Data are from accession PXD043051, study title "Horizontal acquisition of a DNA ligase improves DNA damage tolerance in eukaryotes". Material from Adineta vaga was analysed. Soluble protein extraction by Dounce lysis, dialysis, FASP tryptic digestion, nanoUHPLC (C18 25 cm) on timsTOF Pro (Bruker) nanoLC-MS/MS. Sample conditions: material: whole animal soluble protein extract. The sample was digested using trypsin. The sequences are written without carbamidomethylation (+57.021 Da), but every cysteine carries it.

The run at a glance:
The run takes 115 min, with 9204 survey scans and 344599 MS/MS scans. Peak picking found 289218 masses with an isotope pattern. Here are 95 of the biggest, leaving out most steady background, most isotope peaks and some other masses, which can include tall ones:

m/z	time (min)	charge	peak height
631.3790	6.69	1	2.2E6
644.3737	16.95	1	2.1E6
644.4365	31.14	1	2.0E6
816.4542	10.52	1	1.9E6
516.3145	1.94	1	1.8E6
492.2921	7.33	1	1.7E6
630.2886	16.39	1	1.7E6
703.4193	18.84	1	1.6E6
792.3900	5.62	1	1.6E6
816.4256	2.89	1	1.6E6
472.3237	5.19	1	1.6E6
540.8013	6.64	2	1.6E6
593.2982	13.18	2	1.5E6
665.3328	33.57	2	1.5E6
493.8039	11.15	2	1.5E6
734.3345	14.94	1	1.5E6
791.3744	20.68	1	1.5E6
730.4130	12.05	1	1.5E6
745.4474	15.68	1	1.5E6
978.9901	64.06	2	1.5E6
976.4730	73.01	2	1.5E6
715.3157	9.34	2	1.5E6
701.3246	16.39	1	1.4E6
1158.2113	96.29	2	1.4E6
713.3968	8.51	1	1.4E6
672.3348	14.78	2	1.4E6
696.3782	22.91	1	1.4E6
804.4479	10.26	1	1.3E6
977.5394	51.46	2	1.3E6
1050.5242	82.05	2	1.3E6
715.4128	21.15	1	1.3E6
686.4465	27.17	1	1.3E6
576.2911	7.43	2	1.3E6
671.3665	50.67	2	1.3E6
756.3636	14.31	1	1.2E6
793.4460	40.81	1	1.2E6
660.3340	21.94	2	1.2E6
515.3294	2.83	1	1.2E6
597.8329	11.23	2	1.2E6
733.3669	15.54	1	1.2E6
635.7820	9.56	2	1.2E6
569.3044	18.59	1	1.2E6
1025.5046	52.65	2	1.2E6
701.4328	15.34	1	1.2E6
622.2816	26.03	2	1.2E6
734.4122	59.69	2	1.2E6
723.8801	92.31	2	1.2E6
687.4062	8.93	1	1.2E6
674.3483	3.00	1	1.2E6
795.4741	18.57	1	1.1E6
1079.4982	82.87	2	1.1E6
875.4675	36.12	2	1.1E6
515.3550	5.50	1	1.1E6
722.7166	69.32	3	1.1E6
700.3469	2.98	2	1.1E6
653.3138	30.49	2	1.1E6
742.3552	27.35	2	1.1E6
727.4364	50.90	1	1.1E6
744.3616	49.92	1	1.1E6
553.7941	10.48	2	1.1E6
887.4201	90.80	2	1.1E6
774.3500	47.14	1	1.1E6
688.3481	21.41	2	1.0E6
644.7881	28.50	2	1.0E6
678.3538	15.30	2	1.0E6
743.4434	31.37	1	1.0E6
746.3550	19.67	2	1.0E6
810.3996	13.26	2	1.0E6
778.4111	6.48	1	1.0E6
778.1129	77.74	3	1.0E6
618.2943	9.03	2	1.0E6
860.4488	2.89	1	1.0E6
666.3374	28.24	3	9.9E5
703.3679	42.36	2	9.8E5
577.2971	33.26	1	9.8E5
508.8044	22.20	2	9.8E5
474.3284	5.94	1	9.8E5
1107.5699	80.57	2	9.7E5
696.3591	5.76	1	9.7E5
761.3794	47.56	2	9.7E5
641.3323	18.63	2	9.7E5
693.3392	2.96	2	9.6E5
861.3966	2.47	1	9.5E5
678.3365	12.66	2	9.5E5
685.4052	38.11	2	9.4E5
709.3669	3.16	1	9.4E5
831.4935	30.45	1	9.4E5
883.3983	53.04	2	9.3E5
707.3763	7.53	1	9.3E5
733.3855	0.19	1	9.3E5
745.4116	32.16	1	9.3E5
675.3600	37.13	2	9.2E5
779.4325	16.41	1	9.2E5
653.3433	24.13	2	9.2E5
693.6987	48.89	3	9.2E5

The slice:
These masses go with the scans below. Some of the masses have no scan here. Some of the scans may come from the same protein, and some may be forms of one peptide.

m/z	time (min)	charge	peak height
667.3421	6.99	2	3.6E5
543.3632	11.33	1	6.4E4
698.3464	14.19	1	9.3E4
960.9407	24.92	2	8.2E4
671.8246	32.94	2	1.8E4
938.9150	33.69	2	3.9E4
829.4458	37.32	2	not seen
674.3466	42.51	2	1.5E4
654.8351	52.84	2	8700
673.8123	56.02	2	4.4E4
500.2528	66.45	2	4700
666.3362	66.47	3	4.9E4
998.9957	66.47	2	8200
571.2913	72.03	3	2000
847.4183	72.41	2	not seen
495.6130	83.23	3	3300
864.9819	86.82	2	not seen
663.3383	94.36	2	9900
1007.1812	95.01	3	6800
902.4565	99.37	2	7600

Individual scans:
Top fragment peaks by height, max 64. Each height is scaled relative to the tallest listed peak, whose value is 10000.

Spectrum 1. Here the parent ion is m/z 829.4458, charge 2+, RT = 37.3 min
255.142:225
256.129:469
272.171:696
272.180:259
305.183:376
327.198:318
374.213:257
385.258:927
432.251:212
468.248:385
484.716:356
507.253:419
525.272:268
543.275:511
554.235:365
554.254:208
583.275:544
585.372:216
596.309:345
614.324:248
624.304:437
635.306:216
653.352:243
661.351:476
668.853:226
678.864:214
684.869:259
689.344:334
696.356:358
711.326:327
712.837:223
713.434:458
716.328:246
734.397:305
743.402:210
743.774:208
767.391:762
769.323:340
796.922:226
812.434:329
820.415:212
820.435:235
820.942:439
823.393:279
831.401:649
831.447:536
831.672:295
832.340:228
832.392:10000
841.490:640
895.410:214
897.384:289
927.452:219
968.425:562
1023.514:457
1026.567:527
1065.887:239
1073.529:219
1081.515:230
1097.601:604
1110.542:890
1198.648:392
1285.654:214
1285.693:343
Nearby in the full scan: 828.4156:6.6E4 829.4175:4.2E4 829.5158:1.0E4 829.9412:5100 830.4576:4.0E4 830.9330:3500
Annotated peaks:
255.142	y2-17
256.129	b3-18
272.171	y2
385.258	y3
543.275	b6-18
585.372	y5
614.324	b7-18
661.351	a8
689.344	b8
713.434	y6
734.397	y14-18^2
743.402	y14^2
820.435	p-18^2
820.942	p-17^2
841.490	y7
927.452	b10-18
1026.567	y9
1073.529	b11
1097.601	y10
1198.648	y11
1285.693	y12
Call: TATVSTAGQQQSLIPR
Confidence in the match: 0.99
Protein: HEAT repeat-containing protein 5B (IZO911_LOCUS40801, A0A815MLI2, Adineta steineri)

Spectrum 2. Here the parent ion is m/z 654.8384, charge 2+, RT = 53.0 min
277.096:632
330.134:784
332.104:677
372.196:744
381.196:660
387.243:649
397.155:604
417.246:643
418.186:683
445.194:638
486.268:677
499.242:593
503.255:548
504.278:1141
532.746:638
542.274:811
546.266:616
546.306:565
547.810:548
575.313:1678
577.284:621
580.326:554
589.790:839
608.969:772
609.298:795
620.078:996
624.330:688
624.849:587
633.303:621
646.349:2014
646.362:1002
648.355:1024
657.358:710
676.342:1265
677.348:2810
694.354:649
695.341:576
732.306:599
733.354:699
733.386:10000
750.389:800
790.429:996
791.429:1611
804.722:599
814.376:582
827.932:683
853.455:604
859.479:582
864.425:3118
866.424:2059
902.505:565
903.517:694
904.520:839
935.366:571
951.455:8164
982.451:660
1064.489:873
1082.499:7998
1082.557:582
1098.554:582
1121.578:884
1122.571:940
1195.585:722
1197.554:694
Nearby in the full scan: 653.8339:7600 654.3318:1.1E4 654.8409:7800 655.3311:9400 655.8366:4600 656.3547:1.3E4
Annotated peaks:
417.246	y3
486.268	y4-18
504.278	y4
532.746	y10-18^2
575.313	y5
589.790	y11-17^2
646.349	y6
733.386	y7
864.425	y8
951.455	y9
1064.489	y10-18
1082.499	y10
1195.585	y11
Call: ILMSMSAASELR
Confidence in the match: 0.99
Protein: a variant or close relative of Uncharacterized protein (EDS130_LOCUS2461, A0A813PFL4, Adineta ricciae)

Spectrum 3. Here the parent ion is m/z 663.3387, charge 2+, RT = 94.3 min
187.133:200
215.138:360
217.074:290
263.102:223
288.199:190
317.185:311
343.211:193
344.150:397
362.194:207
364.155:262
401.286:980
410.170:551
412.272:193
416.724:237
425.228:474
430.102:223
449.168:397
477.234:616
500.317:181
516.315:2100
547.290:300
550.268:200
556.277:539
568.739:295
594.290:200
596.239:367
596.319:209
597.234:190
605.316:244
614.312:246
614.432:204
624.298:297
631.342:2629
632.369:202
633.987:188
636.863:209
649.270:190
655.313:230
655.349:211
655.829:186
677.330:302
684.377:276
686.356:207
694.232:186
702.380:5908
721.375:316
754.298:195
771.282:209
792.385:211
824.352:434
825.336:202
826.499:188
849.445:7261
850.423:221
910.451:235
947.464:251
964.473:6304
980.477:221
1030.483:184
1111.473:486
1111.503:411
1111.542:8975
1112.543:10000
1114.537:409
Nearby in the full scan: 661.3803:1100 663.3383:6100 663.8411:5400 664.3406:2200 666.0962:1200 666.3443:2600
Annotated peaks:
215.138	b2
263.102	int(FD)
288.199	y2
401.286	y3
410.170	int(FDF)
425.228	y7^2
449.168	int(DFAD)
477.234	b4
516.315	y4
556.277	y9^2
614.312	y5-17
624.298	b5
631.342	y5
677.330	b6-18
702.380	y6
849.445	y7
964.473	y8
1111.542	y9
1112.543	y9+i
Call: TIFDFADDLLR
Confidence in the match: 0.99
Protein: HEAT repeat-containing protein 5B (IZO911_LOCUS40801, A0A815MLI2, Adineta steineri)

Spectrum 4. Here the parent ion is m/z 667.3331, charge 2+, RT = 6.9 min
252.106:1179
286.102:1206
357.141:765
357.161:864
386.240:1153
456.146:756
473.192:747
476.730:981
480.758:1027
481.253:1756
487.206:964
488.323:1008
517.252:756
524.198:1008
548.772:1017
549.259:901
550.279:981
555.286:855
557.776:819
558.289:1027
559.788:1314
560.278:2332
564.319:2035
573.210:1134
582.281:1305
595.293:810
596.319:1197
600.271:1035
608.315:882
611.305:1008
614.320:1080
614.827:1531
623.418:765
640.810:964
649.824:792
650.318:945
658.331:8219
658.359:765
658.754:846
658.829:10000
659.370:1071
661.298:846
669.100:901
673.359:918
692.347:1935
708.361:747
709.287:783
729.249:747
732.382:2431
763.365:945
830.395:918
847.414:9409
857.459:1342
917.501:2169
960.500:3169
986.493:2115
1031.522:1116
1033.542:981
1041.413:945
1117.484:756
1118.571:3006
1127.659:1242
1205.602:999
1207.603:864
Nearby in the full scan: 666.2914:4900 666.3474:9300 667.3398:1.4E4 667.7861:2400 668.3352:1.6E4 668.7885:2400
Annotated peaks:
286.102	b3-17
357.141	b4-17
480.758	y8^2
488.323	y4
559.788	y10^2
658.331	p-18^2
658.829	p-17^2
732.382	y6
830.395	y7-17
847.414	y7
960.500	y8
1118.571	y10
1205.602	y11
Call: QSSAIDDENVKK
Confidence in the match: 0.99
Protein: HEAT repeat-containing protein 5B (IZO911_LOCUS40801, A0A815MLI2, Adineta steineri)

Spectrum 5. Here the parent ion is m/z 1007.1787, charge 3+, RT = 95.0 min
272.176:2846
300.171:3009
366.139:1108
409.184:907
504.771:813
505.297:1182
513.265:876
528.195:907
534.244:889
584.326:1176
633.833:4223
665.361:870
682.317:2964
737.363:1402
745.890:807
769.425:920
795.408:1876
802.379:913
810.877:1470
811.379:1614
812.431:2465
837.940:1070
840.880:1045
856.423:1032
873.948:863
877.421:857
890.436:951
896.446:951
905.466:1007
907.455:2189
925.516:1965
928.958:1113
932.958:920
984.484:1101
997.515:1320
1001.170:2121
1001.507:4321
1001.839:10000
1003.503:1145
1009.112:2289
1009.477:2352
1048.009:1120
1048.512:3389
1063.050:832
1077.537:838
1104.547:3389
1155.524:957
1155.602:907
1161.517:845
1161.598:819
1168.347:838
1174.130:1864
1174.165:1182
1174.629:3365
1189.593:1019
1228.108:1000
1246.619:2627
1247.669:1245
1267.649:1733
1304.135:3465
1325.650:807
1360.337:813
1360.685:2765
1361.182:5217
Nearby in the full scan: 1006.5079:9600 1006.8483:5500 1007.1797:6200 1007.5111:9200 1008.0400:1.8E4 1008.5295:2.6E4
Annotated peaks:
272.176	a2
300.171	b2
504.771	y9^2
505.297	y5
682.317	b6-17
795.408	b7-17
812.431	b7
907.455	y25^3
925.516	b8
932.958	b17^2
1001.170	p-18^3
1001.507	p-17^3
1001.839	p-17^3+i
1048.009	y19^2
1063.050	b19^2
1104.547	y20^2
1155.602	y10
1189.593	y22^2
1246.619	y23^2
1304.135	y24^2
1360.685	y25^2
1361.182	y25^2+i
Call: WLIDNGLIQNTSEHTAAFLFNETGLSK
Confidence in the match: 0.90
Protein: 26S proteasome non-ATPase regulatory subunit 4 (OKA104_LOCUS7788, A0A818PFY5, Adineta steineri)

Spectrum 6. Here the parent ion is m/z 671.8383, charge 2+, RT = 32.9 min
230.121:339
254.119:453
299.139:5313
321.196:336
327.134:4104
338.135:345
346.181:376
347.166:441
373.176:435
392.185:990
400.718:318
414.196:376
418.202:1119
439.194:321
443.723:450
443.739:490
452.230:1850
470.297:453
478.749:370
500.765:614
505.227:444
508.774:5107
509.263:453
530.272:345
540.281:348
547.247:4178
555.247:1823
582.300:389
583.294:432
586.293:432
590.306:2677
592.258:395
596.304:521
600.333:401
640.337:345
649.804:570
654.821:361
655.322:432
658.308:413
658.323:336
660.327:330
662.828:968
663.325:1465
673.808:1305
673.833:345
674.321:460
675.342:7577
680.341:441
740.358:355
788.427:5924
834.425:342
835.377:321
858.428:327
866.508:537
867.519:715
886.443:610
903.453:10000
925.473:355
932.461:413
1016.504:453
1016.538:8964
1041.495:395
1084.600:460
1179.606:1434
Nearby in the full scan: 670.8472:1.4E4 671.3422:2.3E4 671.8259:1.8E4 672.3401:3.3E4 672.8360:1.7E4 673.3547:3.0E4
Annotated peaks:
299.139	a2
327.134	b2
392.185	int(YLD)
418.202	y3
452.230	y7^2
470.297	int(LDLK)
508.774	y8^2
547.247	y4
555.247	b4
590.306	y9^2
662.828	p-18^2
663.325	p-17^2
675.342	y5
788.427	y6
903.453	y7
925.473	b7
1016.538	y8
1179.606	y9
Call: YYLDLKENER
Confidence in the match: 0.99
Protein: a variant or close relative of Uncharacterized protein (EDS130_LOCUS2461, A0A813PFL4, Adineta ricciae)

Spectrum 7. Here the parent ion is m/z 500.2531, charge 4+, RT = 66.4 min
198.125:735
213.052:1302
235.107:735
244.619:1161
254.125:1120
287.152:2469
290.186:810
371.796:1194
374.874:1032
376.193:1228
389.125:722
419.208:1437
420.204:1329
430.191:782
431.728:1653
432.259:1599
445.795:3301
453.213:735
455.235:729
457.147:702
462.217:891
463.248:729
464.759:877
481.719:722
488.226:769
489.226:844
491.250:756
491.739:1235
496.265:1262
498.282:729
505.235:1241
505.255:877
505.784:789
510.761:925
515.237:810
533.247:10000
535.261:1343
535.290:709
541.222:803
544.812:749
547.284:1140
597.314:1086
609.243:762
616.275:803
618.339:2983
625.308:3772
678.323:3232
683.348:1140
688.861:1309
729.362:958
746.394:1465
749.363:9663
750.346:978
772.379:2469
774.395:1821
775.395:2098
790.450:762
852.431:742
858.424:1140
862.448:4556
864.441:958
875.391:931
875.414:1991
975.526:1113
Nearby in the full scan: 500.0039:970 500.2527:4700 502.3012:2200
Annotated peaks:
287.152	b2-17
374.874	y9^3
419.208	b3
431.728	y7^2
432.259	y3
505.255	a4
515.237	b4-18
533.247	b4
547.284	y4
678.323	y5
749.363	y6
862.448	y7
875.391	b7
975.526	y8
Call: FRDNINDFILAMDKER isolated at M+1
Confidence in the match: 0.95
Protein: Uncharacterized protein (EDS130_LOCUS2461, A0A813PFL4, Adineta ricciae)

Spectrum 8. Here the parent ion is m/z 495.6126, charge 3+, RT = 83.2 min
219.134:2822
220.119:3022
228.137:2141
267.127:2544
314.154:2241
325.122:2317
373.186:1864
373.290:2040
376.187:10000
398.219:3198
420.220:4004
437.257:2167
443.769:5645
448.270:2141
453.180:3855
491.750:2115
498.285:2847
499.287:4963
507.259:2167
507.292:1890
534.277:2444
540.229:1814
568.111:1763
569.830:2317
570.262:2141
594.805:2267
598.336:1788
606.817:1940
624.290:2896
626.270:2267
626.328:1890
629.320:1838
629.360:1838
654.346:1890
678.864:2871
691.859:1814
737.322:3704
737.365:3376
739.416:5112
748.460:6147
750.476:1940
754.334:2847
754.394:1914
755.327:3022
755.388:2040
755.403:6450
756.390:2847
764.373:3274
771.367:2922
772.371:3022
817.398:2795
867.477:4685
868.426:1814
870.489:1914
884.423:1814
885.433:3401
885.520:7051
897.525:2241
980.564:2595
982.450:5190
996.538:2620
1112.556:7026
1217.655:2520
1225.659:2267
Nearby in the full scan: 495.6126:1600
Annotated peaks:
228.137	b2
498.285	y8-18^2
507.292	y8^2
629.360	y10^2
737.365	b6
748.460	y6
885.520	y7
996.538	y8-17
1112.556	b9
1225.659	b10
Call: LNMLQHFIDIIK
Confidence in the match: 0.95
Protein: HEAT repeat-containing protein 5B (IZO911_LOCUS40801, A0A815MLI2, Adineta steineri)

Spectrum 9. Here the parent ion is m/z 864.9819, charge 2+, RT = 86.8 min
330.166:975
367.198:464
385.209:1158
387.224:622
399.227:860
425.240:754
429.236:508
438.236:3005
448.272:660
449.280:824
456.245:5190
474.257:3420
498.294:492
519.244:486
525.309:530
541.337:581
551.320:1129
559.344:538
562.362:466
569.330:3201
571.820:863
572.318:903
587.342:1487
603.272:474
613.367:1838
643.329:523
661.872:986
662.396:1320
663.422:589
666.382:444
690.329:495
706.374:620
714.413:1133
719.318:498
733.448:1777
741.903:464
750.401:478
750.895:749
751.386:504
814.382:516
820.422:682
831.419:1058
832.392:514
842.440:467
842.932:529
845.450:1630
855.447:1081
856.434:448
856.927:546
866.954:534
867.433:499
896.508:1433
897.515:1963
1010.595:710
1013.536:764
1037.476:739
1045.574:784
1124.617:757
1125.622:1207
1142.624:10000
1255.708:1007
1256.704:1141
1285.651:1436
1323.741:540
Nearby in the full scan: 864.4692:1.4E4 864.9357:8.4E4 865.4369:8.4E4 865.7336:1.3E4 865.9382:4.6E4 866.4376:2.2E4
Annotated peaks:
385.209	b4-18
387.224	int(ITTA)
456.245	b5-18
474.257	b5
559.344	a6
569.330	b6-18
571.820	y10^2
572.318	y10^2+i
587.342	b6
613.367	y5
666.382	b7-18
714.413	y6
845.450	y7
1045.574	y9
1124.617	y10-18
1142.624	y10
1255.708	y11
1256.704	y11+i
Call: SITTALPSLMTPLIDR
Confidence in the match: 0.90
Protein: a variant or close relative of HEAT repeat-containing protein 5B (IZO911_LOCUS40801, A0A815MLI2, Adineta steineri)

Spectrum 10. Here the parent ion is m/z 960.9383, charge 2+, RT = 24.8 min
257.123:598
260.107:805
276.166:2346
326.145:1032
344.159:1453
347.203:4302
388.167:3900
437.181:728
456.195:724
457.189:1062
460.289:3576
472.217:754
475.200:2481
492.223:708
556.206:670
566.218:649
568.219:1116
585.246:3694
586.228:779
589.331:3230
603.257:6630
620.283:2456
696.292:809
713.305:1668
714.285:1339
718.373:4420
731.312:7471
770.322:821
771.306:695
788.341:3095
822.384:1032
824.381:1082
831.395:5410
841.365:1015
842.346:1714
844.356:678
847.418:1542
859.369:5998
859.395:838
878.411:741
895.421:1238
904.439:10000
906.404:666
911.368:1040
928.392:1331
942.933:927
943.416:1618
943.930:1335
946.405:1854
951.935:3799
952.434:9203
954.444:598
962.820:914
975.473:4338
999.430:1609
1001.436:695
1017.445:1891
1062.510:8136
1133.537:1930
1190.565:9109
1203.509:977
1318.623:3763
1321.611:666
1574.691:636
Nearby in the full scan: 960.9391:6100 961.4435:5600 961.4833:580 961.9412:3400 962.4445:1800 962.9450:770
Annotated peaks:
260.107	b2
344.159	int(QQS)
388.167	b3
457.189	b4-18
472.217	int(QQSQ)
475.200	b4
585.246	b5-18
586.228	b5-17
589.331	y5
603.257	b5
713.305	b6-18
714.285	b6-17
718.373	y6
731.312	b6
770.322	b7-18
771.306	b7-17
788.341	b7
822.384	y16-18^2
831.395	y16^2
841.365	b8-18
842.346	b8-17
847.418	y7
859.369	b8
895.421	y17^2
904.439	y8
928.392	b9-18
946.405	b9
951.935	p-18^2
952.434	p-17^2
975.473	y9
999.430	b10-18
1017.445	b10
1062.510	y10
1133.537	y11
1190.565	y12
1203.509	b12
1318.623	y13
1574.691	b15
Call: MQQSQQGASAGEEELAT[Formyl]K
Confidence in the match: 0.85
Protein: Uncharacterized protein (EDS130_LOCUS2461, A0A813PFL4, Adineta ricciae)

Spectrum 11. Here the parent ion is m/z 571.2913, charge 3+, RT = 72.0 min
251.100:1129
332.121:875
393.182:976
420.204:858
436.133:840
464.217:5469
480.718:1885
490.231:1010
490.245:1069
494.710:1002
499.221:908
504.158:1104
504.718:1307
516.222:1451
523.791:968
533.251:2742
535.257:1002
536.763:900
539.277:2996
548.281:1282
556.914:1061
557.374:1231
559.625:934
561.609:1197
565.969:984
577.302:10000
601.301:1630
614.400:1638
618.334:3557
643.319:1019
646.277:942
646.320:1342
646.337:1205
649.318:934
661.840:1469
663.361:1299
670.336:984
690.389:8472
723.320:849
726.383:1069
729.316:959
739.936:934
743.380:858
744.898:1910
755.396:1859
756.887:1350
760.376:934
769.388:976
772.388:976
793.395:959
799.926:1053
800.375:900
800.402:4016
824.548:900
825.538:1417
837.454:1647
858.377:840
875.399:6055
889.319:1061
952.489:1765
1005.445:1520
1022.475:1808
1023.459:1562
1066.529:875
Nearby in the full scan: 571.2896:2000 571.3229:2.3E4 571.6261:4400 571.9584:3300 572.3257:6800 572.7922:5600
Annotated peaks:
393.182	y3
464.217	y4
490.231	int(INDF)
516.222	b4-17
533.251	b4
577.302	y5
618.334	a5
646.337	b5
690.389	y6
760.376	b6
837.454	y7
858.377	b7-17
875.399	b7
952.489	y8
1005.445	b8-17
1022.475	b8
1066.529	y9
Call: FRDNINDFILAMDK
Confidence in the match: 0.99
Protein: Uncharacterized protein (EDS130_LOCUS2461, A0A813PFL4, Adineta ricciae)

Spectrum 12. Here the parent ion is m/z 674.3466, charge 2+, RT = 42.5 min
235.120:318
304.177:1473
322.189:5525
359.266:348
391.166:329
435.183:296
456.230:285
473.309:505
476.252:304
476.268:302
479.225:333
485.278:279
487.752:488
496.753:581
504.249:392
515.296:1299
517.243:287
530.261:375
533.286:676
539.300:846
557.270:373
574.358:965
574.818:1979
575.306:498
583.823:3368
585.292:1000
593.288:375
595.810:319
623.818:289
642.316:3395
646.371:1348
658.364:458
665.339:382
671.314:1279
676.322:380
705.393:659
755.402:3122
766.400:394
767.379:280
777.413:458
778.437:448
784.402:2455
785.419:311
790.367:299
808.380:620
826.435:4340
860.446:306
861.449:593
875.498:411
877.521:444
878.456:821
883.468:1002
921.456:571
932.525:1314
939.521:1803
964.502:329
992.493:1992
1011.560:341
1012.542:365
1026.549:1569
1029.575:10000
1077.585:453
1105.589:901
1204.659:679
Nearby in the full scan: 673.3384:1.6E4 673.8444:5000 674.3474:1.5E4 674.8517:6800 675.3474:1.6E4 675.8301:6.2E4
Annotated peaks:
391.166	b4-18
504.249	b5-18
585.292	y4
593.288	b6
623.818	y11^2
642.316	y5
665.339	p-18^2
755.402	y6
826.435	y7
939.521	y8
1026.549	y9
Call: TGYSLALGCLHR
Confidence in the match: 0.99
Protein: HEAT repeat-containing protein 5B (IZO911_LOCUS40801, A0A815MLI2, Adineta steineri)

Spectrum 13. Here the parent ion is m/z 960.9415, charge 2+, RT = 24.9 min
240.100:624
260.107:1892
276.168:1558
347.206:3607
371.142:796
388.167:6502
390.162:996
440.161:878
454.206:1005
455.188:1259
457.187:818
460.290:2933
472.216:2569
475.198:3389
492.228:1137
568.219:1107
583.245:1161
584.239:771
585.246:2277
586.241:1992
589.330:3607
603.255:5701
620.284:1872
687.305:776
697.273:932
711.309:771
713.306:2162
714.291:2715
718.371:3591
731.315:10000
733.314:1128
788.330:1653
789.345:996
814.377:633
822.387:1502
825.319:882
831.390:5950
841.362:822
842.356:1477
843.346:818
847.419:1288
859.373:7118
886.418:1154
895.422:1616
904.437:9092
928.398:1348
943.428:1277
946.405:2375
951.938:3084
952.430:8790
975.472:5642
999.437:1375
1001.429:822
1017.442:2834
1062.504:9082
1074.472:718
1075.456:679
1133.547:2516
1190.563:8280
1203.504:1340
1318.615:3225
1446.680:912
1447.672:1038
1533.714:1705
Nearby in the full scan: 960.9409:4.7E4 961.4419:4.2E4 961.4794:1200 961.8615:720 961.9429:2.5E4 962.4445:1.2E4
The same precursor as scan 10 and at about the same time. The peaks in common include that scan's y8, y9, y10, y11, y12, y13, y16^2 and y17^2.
Annotated peaks:
260.107	b2
371.142	b3-17
388.167	b3
457.187	b4-18
472.216	int(QQSQ)
475.198	b4
585.246	b5-18
586.241	b5-17
589.330	y5
603.255	b5
713.306	b6-18
714.291	b6-17
718.371	y6
731.315	b6
788.330	b7
822.387	y16-18^2
831.390	y16^2
841.362	b8-18
842.356	b8-17
847.419	y7
859.373	b8
886.418	y8-18
895.422	y17^2
904.437	y8
928.398	b9-18
946.405	b9
951.938	p-18^2
952.430	p-17^2
975.472	y9
999.437	b10-18
1017.442	b10
1062.504	y10
1074.472	b11
1133.547	y11
1190.563	y12
1203.504	b12
1318.615	y13
1446.680	y14
1447.672	y14+i
1533.714	y15
Call: MQQSQQGASAGEEELAT[Formyl]K
Confidence in the match: 0.85
Protein: Uncharacterized protein (EDS130_LOCUS2461, A0A813PFL4, Adineta ricciae)

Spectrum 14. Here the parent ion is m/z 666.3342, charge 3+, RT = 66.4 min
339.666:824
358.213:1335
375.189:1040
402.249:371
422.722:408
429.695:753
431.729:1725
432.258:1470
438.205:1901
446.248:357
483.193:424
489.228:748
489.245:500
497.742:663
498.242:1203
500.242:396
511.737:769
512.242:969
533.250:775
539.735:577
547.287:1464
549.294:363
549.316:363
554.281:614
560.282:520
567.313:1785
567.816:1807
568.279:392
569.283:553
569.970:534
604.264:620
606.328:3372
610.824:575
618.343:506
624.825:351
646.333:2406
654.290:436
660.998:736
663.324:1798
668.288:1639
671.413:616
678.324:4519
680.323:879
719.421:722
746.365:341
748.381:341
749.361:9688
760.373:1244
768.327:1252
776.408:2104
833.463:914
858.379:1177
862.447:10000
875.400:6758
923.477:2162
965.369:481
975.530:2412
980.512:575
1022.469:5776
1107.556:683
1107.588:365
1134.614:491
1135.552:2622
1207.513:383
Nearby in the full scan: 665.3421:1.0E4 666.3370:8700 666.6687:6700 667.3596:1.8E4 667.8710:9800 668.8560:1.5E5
Relative to scan 11, this peptide measures about 285.13 Da heavier. The peaks in common include that scan's b4, b5, b6, b7 and b8. Shifted by that mass: scan 11's y3 to 678.324 (y5 here), y4 to 749.361 (y6 here), y5 to 862.447 (y7 here), y6 to 975.530 (y8 here).
Annotated peaks:
339.666	y5^2
375.189	y6^2
422.722	y7-18^2
429.695	b7-17^2
431.729	y7^2
432.258	y3
438.205	b7^2
511.737	b8^2
512.242	b8^2+i
533.250	b4
547.287	y4
568.279	b9^2
624.825	b10^2
646.333	b5
678.324	y5
749.361	y6
760.373	b6
858.379	b7-17
862.447	y7
875.400	b7
975.530	y8
1022.469	b8
1107.556	a9
1135.552	b9
Call: FRDNINDFILAMDKER
Confidence in the match: 0.99
Protein: Uncharacterized protein (EDS130_LOCUS2461, A0A813PFL4, Adineta ricciae)

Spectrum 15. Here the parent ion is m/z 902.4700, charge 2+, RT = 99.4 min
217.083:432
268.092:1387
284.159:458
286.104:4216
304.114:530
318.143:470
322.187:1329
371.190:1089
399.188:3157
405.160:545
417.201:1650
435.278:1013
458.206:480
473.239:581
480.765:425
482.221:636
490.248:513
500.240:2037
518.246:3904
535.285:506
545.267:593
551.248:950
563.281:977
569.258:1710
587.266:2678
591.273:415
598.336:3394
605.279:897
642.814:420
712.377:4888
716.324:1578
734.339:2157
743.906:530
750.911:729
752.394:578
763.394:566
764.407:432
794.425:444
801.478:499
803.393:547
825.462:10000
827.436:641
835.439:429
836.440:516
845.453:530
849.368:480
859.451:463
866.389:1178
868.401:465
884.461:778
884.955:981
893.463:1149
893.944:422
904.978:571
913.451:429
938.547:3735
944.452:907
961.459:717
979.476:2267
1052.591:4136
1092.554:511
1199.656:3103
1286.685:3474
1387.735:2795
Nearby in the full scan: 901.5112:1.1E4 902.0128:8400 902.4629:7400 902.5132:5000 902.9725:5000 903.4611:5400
Annotated peaks:
217.083	b2
286.104	b3-18
304.114	b3
322.187	y2
399.188	b4-18
417.201	b4
490.248	a5
500.240	b5-18
518.246	b5
587.266	b6-18
598.336	y4
605.279	b6
712.377	y5
734.339	b7-18
750.911	y12^2
794.425	y13^2
825.462	y6
836.440	y14-17^2
849.368	b8-17
866.389	b8
893.463	p-18^2
893.944	p-17^2
938.547	y7
961.459	b9-18
979.476	b9
1052.591	y8
1092.554	b10
1199.656	y9
1286.685	y10
1387.735	y11
Call: DTSLTSFNIINYLFR
Confidence in the match: 0.99
Protein: HEAT repeat-containing protein 5B (IZO911_LOCUS40801, A0A815MLI2, Adineta steineri)

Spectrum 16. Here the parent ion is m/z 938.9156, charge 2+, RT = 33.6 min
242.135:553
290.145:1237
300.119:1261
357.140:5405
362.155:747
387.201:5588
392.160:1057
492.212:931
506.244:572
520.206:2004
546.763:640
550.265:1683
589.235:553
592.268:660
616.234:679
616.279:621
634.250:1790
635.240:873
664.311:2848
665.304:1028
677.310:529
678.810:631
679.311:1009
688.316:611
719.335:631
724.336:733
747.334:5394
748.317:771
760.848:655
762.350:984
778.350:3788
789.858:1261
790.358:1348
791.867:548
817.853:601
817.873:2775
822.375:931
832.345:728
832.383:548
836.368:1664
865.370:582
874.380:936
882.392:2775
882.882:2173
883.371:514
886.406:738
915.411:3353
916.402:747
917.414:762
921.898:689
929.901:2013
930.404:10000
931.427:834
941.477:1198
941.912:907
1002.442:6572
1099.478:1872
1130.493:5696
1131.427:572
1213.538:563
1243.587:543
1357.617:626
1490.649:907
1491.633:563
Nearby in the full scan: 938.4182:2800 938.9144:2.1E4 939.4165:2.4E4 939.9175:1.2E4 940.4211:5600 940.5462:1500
Annotated peaks:
290.145	y2
300.119	b3
357.140	b4
387.201	y3
392.160	int(NNY)
492.212	a5
520.206	b5
550.265	y4
616.234	b6-18
634.250	b6
664.311	y5
679.311	y11^2
719.335	a7
747.334	b7
760.848	y12^2
778.350	y6
817.873	y14^2
882.392	y15^2
915.411	y7
929.901	p-18^2
930.404	p-17^2
1002.442	y8
1099.478	b10
1130.493	y9
1213.538	b11
1243.587	y10
1357.617	y11
1490.649	b13
Call: [Acetyl]-AEGGYNIQSHNNYPDR
Confidence in the match: 0.99
Protein: a variant or close relative of Uncharacterized protein (EDS130_LOCUS2461, A0A813PFL4, Adineta ricciae)

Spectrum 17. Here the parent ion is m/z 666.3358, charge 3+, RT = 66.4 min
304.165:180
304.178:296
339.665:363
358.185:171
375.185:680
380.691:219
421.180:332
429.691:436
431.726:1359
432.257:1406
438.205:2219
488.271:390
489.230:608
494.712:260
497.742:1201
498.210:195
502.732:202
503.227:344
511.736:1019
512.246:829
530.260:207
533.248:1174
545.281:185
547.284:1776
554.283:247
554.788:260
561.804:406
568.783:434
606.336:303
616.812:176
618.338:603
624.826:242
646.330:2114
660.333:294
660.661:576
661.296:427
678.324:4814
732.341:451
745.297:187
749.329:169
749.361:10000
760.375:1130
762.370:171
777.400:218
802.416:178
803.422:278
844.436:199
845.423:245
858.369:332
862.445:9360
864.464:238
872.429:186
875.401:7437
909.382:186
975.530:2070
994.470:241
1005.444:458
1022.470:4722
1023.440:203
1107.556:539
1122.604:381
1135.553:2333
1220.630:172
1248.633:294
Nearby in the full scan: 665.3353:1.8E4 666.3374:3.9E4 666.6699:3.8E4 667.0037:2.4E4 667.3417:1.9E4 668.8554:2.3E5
Same precursor as scan 14 and at about the same time. Recurring here: scan 14's y4, y5, y5^2, y6, y6^2, y7, y7^2 and y8.
Annotated peaks:
304.165	y2
304.178	b2
339.665	y5^2
375.185	y6^2
380.691	b6^2
429.691	b7-17^2
431.726	y7^2
432.257	y3
438.205	b7^2
488.271	y8^2
502.732	b8-18^2
503.227	b8-17^2
511.736	b8^2
530.260	y4-17
533.248	b4
547.284	y4
561.804	y9^2
618.338	a5
624.826	b10^2
646.330	b5
660.661	p-17^3
661.296	y5-17
678.324	y5
732.341	y6-17
749.361	y6
760.375	b6
844.436	y7-18
845.423	y7-17
858.369	b7-17
862.445	y7
875.401	b7
975.530	y8
994.470	a8
1005.444	b8-17
1022.470	b8
1107.556	a9
1122.604	y9
1135.553	b9
1248.633	b10
Call: FRDNINDFILAMDKER
Confidence in the match: 0.99
Protein: Uncharacterized protein (EDS130_LOCUS2461, A0A813PFL4, Adineta ricciae)

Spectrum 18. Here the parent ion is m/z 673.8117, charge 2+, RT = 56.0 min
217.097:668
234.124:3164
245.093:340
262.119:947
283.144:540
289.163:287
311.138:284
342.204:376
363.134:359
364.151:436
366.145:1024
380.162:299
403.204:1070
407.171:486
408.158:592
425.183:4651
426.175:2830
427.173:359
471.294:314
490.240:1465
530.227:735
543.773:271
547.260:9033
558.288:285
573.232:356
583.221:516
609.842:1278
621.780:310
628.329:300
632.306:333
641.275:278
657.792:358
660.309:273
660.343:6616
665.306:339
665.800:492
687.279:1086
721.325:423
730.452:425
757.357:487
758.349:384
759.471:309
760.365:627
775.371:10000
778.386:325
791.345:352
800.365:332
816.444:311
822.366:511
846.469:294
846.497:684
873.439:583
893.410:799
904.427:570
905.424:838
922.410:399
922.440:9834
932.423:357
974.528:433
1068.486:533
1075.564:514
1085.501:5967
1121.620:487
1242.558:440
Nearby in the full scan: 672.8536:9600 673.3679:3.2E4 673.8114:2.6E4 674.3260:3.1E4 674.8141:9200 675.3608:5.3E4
Annotated peaks:
234.124	a2
245.093	b2-17
262.119	b2
283.144	int(FY-28)
289.163	y2
311.138	int(FY)
403.204	y3
407.171	b3-18
408.158	b3-17
425.183	b3
490.240	y4
530.227	y5-17
547.260	y5
573.232	int(FYFD)
660.343	y6
687.279	b5
757.357	y7-18
758.349	y7-17
775.371	y7
800.365	b6
904.427	y8-18
922.440	y8
1068.486	y9-17
1085.501	y9
Call: NFYFDIGSNNR
Confidence in the match: 0.99
Protein: Uncharacterized protein (EDS130_LOCUS2461, A0A813PFL4, Adineta ricciae)

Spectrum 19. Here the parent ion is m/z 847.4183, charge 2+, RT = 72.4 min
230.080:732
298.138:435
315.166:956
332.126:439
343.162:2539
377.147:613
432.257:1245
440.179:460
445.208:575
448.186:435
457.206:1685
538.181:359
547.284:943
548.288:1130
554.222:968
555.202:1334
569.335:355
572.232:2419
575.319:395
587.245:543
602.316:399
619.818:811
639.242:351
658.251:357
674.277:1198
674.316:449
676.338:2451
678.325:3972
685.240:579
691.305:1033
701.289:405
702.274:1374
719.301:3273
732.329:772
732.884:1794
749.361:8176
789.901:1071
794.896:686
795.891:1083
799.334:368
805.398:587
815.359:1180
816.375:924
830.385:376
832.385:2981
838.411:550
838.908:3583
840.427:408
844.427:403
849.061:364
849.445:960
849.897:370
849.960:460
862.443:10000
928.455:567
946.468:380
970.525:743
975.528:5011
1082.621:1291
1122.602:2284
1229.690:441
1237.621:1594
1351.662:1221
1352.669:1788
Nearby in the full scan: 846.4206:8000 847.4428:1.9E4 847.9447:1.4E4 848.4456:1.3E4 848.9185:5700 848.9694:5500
Relative to scan 14, this peptide measures about 303.16 Da lighter. The peaks in common include scan 14's y3, y4, y5, y6, y7 and y8. Shifted by that mass: scan 14's b6 to 457.206 (b4 here), b7 to 572.232 (b5 here), b8 to 719.301 (b6 here), b9 to 832.385 (b7 here).
Annotated peaks:
230.080	b2
315.166	a3
343.162	b3
377.147	int(NDF)
432.257	y3
440.179	b4-17
457.206	b4
547.284	y4
554.222	b5-18
555.202	b5-17
572.232	b5
676.338	y11^2
678.325	y5
691.305	a6
701.289	b6-18
702.274	b6-17
719.301	b6
732.329	y6-17
732.884	y12^2
749.361	y6
789.901	y13^2
815.359	b7-17
832.385	b7
838.411	p-18^2
838.908	p-17^2
844.427	y7-18
862.443	y7
975.528	y8
1122.602	y9
1237.621	y10
1351.662	y11
1352.669	y11+i
Call: DNINDFILAMDKER
Confidence in the match: 0.99
Protein: Uncharacterized protein (EDS130_LOCUS2461, A0A813PFL4, Adineta ricciae)

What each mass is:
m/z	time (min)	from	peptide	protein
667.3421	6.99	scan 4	QSSAIDDENVKK	HEAT repeat-containing protein 5B (A0A815MLI2)
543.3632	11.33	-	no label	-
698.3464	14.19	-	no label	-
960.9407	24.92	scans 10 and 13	MQQSQQGASAGEEELAT[Formyl]K	Uncharacterized protein (A0A813PFL4)
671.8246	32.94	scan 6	YYLDLKENER	a variant or close relative of Uncharacterized protein (A0A813PFL4)
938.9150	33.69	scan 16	[Acetyl]-AEGGYNIQSHNNYPDR	a variant or close relative of Uncharacterized protein (A0A813PFL4)
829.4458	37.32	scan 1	TATVSTAGQQQSLIPR	HEAT repeat-containing protein 5B (A0A815MLI2)
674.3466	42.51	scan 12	TGYSLALGCLHR	HEAT repeat-containing protein 5B (A0A815MLI2)
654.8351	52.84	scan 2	ILMSMSAASELR	a variant or close relative of Uncharacterized protein (A0A813PFL4)
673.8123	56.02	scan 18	NFYFDIGSNNR	Uncharacterized protein (A0A813PFL4)
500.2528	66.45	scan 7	FRDNINDFILAMDKER isolated at M+1	Uncharacterized protein (A0A813PFL4)
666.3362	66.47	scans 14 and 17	FRDNINDFILAMDKER	Uncharacterized protein (A0A813PFL4)
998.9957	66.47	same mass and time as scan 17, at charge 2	FRDNINDFILAMDKER	Uncharacterized protein (A0A813PFL4)
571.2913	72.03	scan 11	FRDNINDFILAMDK	Uncharacterized protein (A0A813PFL4)
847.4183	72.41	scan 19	DNINDFILAMDKER	Uncharacterized protein (A0A813PFL4)
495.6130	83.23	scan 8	LNMLQHFIDIIK	HEAT repeat-containing protein 5B (A0A815MLI2)
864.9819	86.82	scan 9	SITTALPSLMTPLIDR	a variant or close relative of HEAT repeat-containing protein 5B (A0A815MLI2)
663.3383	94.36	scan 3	TIFDFADDLLR	HEAT repeat-containing protein 5B (A0A815MLI2)
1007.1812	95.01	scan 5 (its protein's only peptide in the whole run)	WLIDNGLIQNTSEHTAAFLFNETGLSK	26S proteasome non-ATPase regulatory subunit 4 (A0A818PFY5) (rests on one peptide)
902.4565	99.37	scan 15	DTSLTSFNIINYLFR	HEAT repeat-containing protein 5B (A0A815MLI2)

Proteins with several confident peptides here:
- Scans 1, 3, 4, 8, 9, 12 and 15: 7 peptides of HEAT repeat-containing protein 5B (IZO911_LOCUS40801, A0A815MLI2, Adineta steineri) or of its close relatives.
- Scans 2, 6, 7, 10, 11, 13, 14, 16, 17, 18 and 19: 8 peptides of Uncharacterized protein (EDS130_LOCUS2461, A0A813PFL4, Adineta ricciae) or of its close relatives.